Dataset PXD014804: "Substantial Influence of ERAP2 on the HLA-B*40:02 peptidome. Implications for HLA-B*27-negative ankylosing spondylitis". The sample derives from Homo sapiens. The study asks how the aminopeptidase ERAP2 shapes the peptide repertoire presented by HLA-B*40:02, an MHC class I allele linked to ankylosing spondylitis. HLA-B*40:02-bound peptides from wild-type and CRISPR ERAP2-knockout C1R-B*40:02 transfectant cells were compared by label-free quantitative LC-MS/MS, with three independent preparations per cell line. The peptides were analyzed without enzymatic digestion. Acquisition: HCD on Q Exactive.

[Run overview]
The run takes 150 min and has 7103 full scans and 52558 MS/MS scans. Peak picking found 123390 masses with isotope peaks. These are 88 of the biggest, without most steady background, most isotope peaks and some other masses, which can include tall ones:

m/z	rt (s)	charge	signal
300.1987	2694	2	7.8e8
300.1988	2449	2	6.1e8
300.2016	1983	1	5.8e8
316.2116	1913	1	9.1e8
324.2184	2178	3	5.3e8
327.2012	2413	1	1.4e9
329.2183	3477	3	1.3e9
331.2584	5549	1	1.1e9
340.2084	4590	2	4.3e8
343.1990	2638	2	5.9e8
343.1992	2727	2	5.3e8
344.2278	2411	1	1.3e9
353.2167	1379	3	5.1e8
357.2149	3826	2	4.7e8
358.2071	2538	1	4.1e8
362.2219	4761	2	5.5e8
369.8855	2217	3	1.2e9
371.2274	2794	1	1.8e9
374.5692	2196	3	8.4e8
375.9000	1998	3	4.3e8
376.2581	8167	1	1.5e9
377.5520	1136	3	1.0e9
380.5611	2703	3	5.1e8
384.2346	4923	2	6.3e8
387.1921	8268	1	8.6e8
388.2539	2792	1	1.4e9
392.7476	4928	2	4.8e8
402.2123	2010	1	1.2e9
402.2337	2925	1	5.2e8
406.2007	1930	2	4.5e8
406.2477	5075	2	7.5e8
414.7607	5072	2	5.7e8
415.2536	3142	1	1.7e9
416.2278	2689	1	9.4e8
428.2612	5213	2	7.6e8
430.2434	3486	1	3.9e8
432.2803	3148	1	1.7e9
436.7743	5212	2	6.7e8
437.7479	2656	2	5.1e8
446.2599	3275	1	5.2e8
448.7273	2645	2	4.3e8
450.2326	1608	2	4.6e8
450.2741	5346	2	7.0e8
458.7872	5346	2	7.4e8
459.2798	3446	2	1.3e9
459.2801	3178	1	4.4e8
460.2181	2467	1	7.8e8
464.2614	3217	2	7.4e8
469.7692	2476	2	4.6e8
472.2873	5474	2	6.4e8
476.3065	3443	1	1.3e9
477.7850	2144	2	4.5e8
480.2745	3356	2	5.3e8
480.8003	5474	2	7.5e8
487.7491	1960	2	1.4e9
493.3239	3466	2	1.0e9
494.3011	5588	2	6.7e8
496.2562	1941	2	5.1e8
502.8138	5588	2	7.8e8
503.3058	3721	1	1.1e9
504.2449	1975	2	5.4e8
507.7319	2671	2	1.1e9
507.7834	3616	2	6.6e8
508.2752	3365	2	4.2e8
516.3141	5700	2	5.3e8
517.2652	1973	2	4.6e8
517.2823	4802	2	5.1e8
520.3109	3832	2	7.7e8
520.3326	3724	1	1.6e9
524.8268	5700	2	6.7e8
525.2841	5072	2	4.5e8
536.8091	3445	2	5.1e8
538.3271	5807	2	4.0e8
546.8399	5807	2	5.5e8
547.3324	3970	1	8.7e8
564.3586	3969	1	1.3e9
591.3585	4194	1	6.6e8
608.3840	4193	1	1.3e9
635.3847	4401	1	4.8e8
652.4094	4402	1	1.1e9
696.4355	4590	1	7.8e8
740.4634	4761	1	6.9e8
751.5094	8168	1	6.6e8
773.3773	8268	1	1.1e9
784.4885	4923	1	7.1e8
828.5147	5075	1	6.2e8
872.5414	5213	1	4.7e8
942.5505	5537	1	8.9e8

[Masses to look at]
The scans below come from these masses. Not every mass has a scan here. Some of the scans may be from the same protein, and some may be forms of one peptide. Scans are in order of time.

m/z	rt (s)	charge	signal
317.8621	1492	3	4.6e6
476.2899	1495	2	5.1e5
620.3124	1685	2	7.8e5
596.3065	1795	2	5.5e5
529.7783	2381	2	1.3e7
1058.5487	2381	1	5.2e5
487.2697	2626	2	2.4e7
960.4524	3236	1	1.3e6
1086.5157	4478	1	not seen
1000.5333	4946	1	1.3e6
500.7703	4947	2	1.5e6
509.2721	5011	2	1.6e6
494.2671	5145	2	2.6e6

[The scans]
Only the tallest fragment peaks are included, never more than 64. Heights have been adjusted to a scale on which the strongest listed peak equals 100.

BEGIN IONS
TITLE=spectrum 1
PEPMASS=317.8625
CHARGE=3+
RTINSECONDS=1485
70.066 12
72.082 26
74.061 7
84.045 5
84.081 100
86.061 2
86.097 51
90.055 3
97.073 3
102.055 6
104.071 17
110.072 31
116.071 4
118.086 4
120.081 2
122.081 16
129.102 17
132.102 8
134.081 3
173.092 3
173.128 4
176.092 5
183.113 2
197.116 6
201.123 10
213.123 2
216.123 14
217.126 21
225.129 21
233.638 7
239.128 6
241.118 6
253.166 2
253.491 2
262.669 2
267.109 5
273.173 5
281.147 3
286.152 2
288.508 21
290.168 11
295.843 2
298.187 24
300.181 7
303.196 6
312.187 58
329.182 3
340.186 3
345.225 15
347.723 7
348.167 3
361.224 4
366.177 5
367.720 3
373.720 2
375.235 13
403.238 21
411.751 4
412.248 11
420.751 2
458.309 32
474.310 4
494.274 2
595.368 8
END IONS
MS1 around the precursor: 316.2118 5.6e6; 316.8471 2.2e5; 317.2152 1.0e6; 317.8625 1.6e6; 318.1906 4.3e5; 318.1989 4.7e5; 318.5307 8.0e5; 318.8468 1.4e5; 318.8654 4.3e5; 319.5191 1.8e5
Candidate: KEVHIRVA
Match confidence: almost certain
Other contenders: nothing close
Source protein: Amidophosphoribosyltransferase (PPAT, Q06203)
Ions assigned: 90.055: y1; 345.225: y3; 458.309: y4; 595.368: y5; 298.187: y5^2; 347.723: y6^2; 412.248: y7^2; 494.274: b4; 403.238: y7-H2O^2; 241.118: b2-NH3; 340.186: b3-NH3; 239.128: b4-NH3^2; 373.720: b6-NH3^2; 312.187: p-NH3^3; 348.167: internal EVH-H2O; 366.177: internal EVH; 72.082: imm. V; 84.045: imm. E-H2O; 84.081: imm. K-NH3; 86.097: imm. L/I; 102.055: imm. E; 110.072: imm. H

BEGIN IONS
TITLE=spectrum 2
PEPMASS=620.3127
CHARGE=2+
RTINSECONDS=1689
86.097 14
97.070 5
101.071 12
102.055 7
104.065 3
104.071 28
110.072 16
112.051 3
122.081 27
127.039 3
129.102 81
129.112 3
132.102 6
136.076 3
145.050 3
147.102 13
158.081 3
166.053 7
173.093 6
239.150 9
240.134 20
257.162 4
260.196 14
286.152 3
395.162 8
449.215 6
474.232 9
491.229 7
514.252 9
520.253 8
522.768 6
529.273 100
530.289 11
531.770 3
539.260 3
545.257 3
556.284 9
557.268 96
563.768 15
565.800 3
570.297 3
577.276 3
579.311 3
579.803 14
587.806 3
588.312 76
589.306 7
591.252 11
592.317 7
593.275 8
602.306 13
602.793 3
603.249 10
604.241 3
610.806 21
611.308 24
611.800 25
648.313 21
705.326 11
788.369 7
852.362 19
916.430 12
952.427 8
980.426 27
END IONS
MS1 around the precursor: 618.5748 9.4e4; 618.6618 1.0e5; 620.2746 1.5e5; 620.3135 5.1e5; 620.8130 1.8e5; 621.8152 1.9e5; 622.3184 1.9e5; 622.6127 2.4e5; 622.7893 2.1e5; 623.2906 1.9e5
Candidate: REYAQGM(ox)QKL
Match confidence: almost certain
Other contenders: nothing close
Source protein: F-BAR and double SH3 domains protein 2 (FCHSD2, O94868)
Ions assigned: 132.102: y1; 260.196: y2; 592.317: y5; 286.152: b2; 449.215: b3; 520.253: b4; 648.313: b5; 705.326: b6; 852.362: b7; 980.426: b8; 788.369: b7-CH4SO; 916.430: b8-CH4SO; 129.112: a1; 952.427: a8; 588.312: p-CH4SO^2; 611.308: p-H2O^2; 611.800: p-NH3^2; 86.097: imm. L/I; 101.071: imm. Q; 102.055: imm. E; 136.076: imm. Y

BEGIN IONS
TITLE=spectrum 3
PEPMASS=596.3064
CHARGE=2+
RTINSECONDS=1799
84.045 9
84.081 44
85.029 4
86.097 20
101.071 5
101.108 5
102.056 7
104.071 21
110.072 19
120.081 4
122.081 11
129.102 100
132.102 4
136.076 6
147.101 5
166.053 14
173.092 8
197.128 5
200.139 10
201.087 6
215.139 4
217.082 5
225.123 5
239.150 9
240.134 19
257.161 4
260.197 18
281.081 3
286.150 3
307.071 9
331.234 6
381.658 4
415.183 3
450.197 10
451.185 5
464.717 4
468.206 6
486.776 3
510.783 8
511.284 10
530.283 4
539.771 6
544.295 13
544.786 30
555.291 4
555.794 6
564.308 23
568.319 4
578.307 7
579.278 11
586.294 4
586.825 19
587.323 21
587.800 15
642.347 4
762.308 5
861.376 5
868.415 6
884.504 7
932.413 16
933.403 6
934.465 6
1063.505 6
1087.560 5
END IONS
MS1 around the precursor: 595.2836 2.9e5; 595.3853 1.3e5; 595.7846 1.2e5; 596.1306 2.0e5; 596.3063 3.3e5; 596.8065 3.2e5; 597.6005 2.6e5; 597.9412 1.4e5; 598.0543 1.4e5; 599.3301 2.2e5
Candidate: KENENM(ox)VAKL
Match confidence: almost certain
Other contenders: nothing close
Source protein: TATA element modulatory factor (TMF1, P82094)
Ions assigned: 132.102: y1; 260.197: y2; 331.234: y3; 934.465: y8; 1063.505: y9; 762.308: b6; 381.658: b6^2; 861.376: b7; 932.413: b8; 240.134: b2-H2O; 868.415: b8-CH4SO; 101.108: a1; 564.308: p-CH4SO^2; 84.045: imm. E-H2O; 84.081: imm. K-NH3; 86.097: imm. L/I; 102.056: imm. E

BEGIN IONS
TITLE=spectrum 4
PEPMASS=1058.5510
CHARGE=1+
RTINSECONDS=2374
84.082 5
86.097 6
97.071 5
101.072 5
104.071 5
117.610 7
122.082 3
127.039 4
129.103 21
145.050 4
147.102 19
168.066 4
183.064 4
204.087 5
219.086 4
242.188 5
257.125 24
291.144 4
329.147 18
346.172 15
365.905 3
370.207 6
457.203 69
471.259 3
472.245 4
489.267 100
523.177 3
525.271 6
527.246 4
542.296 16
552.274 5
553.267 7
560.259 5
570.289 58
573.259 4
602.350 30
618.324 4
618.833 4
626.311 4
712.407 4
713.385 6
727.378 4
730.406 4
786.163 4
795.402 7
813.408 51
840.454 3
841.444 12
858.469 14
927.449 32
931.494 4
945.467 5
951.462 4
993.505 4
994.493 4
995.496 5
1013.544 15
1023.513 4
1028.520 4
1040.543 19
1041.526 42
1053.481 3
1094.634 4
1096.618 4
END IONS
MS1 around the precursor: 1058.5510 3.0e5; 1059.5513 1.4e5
Candidate: AEQQIKDNL
Match confidence: almost certain
Other contenders: nothing close
Source protein: Nuclear receptor coactivator 4 (NCOA4, Q13772)
Ions assigned: 489.267: y4; 602.350: y5; 730.406: y6; 858.469: y7; 329.147: b3; 457.203: b4; 570.289: b5; 813.408: b7; 927.449: b8; 471.259: y4-H2O; 472.245: y4-NH3; 712.407: y6-H2O; 713.385: y6-NH3; 840.454: y7-H2O; 841.444: y7-NH3; 552.274: b5-H2O; 553.267: b5-NH3; 795.402: b7-H2O; 542.296: a5; 1040.543: p-H2O; 1041.526: p-NH3; 242.188: internal IK; 257.125: internal QQ; 370.207: internal QQI; 84.082: imm. K-NH3; 86.097: imm. L/I; 101.072: imm. Q

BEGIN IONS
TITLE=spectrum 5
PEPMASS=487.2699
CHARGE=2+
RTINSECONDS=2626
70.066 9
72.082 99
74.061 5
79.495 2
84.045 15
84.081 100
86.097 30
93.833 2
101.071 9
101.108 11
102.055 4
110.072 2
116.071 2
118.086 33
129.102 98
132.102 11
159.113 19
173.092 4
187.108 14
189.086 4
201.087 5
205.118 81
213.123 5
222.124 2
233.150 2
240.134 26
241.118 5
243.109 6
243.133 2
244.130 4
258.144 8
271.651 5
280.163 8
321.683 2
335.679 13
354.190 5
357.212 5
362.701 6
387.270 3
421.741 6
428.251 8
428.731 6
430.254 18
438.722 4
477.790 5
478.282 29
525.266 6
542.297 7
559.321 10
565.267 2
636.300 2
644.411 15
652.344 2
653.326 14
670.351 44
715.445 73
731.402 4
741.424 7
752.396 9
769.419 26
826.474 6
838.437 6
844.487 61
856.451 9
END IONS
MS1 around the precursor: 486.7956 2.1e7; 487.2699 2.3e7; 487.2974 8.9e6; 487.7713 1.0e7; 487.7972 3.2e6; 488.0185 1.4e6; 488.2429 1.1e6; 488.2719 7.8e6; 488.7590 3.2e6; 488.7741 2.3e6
Candidate: KDLANQVSV
Match confidence: almost certain
Other contenders: nothing close
Source protein: Nuclear receptor coactivator 4 (NCOA4, Q13772)
Ions assigned: 118.086: y1; 205.118: y2; 244.130: b2; 357.212: b3; 428.251: b4; 542.297: b5; 271.651: b5^2; 670.351: b6; 335.679: b6^2; 769.419: b7; 856.451: b8; 428.731: b8^2; 187.108: y2-H2O; 525.266: b5-NH3; 652.344: b6-H2O; 653.326: b6-NH3; 752.396: b7-NH3; 838.437: b8-H2O; 101.108: a1; 741.424: a7; 243.109: internal NQ; 72.082: imm. V; 84.045: imm. Q-NH3; 84.081: imm. K-NH3; 86.097: imm. L/I; 101.071: imm. Q
Probably mixed in: KEAGSIVRL, charge 2, m/z 486.80; its peaks: 132.102: y1; 258.144: b2; 387.270: y3; 644.411: y6; 715.445: y7; 844.487: y8

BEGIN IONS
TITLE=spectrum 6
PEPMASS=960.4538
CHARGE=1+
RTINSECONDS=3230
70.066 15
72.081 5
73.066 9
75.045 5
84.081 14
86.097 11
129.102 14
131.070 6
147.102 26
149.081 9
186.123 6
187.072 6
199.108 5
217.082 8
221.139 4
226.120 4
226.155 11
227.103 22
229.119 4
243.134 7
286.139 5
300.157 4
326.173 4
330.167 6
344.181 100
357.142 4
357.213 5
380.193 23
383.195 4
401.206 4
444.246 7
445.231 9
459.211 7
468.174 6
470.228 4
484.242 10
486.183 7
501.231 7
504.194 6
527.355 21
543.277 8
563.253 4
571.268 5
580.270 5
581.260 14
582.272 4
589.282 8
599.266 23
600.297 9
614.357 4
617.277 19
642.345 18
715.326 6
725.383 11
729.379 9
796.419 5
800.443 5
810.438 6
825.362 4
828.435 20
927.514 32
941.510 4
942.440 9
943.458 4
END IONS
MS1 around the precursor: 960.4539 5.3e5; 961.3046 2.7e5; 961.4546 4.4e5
Candidate: SELEGTPEV
Match confidence: almost certain
Other contenders: nothing close
Source protein: Ribonuclease P protein subunit p40 (RPP40, O75818)
Ions assigned: 344.181: y3; 445.231: y4; 217.082: b2; 330.167: b3; 459.211: b4; 617.277: b6; 229.119: y2-H2O; 326.173: y3-H2O; 484.242: y5-H2O; 599.266: b6-H2O; 825.362: b8-H2O; 589.282: a6; 942.440: p-H2O; 300.157: internal LEG; 401.206: internal LEGT; 70.066: imm. P; 72.081: imm. V; 86.097: imm. L/I

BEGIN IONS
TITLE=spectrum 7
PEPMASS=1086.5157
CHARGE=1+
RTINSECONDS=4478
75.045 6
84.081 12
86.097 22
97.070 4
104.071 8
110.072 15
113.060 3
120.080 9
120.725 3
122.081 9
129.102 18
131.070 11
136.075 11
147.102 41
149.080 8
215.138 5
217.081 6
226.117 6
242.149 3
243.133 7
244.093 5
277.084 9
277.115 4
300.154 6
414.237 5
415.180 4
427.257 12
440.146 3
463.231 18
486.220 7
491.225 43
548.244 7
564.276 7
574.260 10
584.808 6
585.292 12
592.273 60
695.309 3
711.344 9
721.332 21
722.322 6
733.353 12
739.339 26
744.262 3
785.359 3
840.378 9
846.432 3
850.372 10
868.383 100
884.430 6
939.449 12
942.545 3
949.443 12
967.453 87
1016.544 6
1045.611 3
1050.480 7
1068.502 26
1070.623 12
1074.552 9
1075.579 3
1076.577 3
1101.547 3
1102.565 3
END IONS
Candidate: (pyro)-QELHTFEVT
Match confidence: almost certain
Other contenders: nothing close
Source protein: Ubiquitin-like FUBI-ribosomal protein eS30 fusion protein (FAU, P62861)
Ions assigned: 733.353: y6; 846.432: y7; 491.225: b4; 592.273: b5; 739.339: b6; 868.383: b7; 967.453: b8; 574.260: b5-H2O; 721.332: b6-H2O; 850.372: b7-H2O; 949.443: b8-H2O; 463.231: a4; 564.276: a5; 711.344: a6; 1068.502: p-H2O; 215.138: internal EL-CO; 243.133: internal EL; 86.097: imm. L/I; 110.072: imm. H; 120.080: imm. F

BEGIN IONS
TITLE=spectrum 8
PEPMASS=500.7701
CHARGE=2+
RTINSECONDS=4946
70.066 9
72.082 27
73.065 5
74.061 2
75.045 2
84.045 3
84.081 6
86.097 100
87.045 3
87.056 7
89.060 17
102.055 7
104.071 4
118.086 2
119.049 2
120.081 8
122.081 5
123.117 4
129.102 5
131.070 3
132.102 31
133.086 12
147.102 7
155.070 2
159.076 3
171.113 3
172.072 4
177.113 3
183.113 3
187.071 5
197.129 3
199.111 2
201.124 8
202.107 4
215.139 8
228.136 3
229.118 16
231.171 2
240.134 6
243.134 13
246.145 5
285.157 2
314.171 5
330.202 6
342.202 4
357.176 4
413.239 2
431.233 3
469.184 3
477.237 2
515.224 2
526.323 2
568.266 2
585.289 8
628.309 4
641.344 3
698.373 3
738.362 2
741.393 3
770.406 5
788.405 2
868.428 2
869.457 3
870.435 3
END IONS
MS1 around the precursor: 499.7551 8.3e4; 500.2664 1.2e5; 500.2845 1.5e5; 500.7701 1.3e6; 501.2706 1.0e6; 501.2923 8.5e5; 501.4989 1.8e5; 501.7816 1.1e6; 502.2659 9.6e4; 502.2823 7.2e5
Candidate: VEIENLGNL
Match confidence: almost certain
Other contenders: nothing close
Source protein: Nuclear receptor coactivator 4 (NCOA4, Q13772)
Ions assigned: 132.102: y1; 246.145: y2; 229.118: b2; 342.202: b3; 585.289: b5; 698.373: b6; 228.136: y2-H2O; 285.157: y3-H2O; 568.266: b5-NH3; 738.362: b7-NH3; 201.124: a2; 171.113: internal LG; 172.072: internal GN; 215.139: internal EI-CO; 243.134: internal EI; 357.176: internal IEN; 72.082: imm. V; 84.045: imm. E-H2O; 86.097: imm. L/I; 87.056: imm. N; 102.055: imm. E

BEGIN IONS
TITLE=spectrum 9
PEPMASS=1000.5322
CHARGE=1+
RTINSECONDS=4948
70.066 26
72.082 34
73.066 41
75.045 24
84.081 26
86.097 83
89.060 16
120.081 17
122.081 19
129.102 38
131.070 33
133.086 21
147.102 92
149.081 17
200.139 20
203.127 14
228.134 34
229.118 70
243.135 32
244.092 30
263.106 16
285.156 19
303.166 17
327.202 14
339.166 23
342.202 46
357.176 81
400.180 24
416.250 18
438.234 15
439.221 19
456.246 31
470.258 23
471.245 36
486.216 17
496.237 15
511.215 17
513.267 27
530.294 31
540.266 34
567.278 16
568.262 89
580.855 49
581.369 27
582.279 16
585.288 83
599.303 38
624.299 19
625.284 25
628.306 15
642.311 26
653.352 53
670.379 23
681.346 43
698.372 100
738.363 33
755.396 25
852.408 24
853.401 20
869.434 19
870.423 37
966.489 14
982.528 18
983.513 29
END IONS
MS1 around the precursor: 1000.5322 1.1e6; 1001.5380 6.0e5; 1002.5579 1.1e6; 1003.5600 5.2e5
The same neutral mass as scan 8, at another charge and at about the same time. The peaks in common include that scan's b2, b3, b5 and b6.
Candidate: VEIENLGNL
Match confidence: almost certain
Other contenders: nothing close
Source protein: Nuclear receptor coactivator 4 (NCOA4, Q13772)
Ions assigned: 303.166: y3; 416.250: y4; 530.294: y5; 229.118: b2; 342.202: b3; 471.245: b4; 585.288: b5; 698.372: b6; 755.396: b7; 869.434: b8; 228.134: y2-H2O; 285.156: y3-H2O; 513.267: y5-NH3; 642.311: y6-NH3; 567.278: b5-H2O; 568.262: b5-NH3; 681.346: b6-NH3; 738.363: b7-NH3; 852.408: b8-NH3; 670.379: a6; 982.528: p-H2O; 983.513: p-NH3; 243.135: internal EI; 244.092: internal EN; 339.166: internal IEN-H2O; 357.176: internal IEN; 470.258: internal IENL; 486.216: internal EIEN; 72.082: imm. V; 86.097: imm. L/I

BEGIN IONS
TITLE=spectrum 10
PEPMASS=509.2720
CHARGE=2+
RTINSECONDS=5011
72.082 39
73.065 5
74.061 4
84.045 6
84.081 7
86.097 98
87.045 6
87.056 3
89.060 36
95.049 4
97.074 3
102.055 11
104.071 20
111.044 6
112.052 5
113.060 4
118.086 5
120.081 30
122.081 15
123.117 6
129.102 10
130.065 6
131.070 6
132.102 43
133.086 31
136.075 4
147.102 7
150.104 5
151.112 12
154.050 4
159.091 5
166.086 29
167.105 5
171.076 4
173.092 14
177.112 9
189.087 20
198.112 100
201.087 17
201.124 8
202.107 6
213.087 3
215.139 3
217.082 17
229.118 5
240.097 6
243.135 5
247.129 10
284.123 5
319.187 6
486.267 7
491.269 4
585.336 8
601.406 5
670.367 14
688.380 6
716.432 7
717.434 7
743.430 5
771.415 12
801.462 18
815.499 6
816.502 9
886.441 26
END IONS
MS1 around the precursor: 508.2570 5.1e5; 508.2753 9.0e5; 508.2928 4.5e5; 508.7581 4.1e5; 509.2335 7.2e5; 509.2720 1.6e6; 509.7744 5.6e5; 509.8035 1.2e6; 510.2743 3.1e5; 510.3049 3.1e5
Candidate: SELRVWDI
Match confidence: almost certain
Other contenders: nothing close
Source protein: WD repeat-containing protein 3 (WDR3, Q9UNX4)
Ions assigned: 132.102: y1; 247.129: y2; 688.380: y5; 801.462: y6; 217.082: b2; 486.267: b4; 585.336: b5; 771.415: b6; 886.441: b7; 229.118: y2-H2O; 670.367: y5-H2O; 189.087: a2; 72.082: imm. V; 84.045: imm. E-H2O; 86.097: imm. L/I; 102.055: imm. E; 159.091: imm. W

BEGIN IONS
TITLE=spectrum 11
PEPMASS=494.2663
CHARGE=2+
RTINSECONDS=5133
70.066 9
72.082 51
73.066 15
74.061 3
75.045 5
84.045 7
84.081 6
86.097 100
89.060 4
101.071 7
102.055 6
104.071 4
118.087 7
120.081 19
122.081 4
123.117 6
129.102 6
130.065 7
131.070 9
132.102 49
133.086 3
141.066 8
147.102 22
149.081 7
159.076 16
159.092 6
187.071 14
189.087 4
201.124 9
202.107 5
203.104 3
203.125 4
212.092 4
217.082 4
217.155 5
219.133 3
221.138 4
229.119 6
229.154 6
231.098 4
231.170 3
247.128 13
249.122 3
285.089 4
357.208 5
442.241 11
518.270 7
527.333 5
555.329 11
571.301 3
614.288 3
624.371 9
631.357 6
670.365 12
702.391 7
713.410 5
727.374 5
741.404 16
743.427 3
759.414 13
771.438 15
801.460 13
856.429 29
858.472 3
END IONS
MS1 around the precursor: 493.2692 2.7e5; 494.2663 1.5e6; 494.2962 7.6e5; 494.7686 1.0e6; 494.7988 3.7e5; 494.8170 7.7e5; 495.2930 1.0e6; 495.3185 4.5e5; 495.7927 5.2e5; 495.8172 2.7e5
Candidate: GEVRIWDL
Match confidence: almost certain
Other contenders: nothing close
Source protein: Activating molecule in BECN1-regulated autophagy protein 1 (AMBRA1, Q9C0C7)
Ions assigned: 132.102: y1; 247.128: y2; 702.391: y5; 801.460: y6; 187.071: b2; 442.241: b4; 555.329: b5; 741.404: b6; 856.429: b7; 229.119: y2-H2O; 159.076: a2; 527.333: a5; 713.410: a6; 571.301: internal RIWD; 72.082: imm. V; 84.045: imm. E-H2O; 86.097: imm. L/I; 102.055: imm. E; 159.092: imm. W

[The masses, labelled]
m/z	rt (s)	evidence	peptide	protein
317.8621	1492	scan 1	KEVHIRVA	PPAT
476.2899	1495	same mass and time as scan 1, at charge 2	KEVHIRVA	PPAT
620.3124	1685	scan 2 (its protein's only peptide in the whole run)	REYAQGM(ox)QKL	FCHSD2 (rests on one peptide)
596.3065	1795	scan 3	KENENM(ox)VAKL	TMF1
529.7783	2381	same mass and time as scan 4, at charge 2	AEQQIKDNL	NCOA4
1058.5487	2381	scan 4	AEQQIKDNL	NCOA4
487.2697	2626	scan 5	KDLANQVSV	NCOA4
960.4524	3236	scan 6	SELEGTPEV	RPP40
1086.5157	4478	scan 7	(pyro)-QELHTFEVT	FAU
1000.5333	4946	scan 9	VEIENLGNL	NCOA4
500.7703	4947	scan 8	VEIENLGNL	NCOA4
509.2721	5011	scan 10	SELRVWDI	WDR3
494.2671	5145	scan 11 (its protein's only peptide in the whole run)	GEVRIWDL	AMBRA1 (rests on one peptide)

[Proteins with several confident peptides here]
- Scans 4, 5, 8 and 9: 3 peptides of Nuclear receptor coactivator 4 (NCOA4, Q13772). These scans cover residues 37-45, 112-120 and 358-366 of its 614 residues.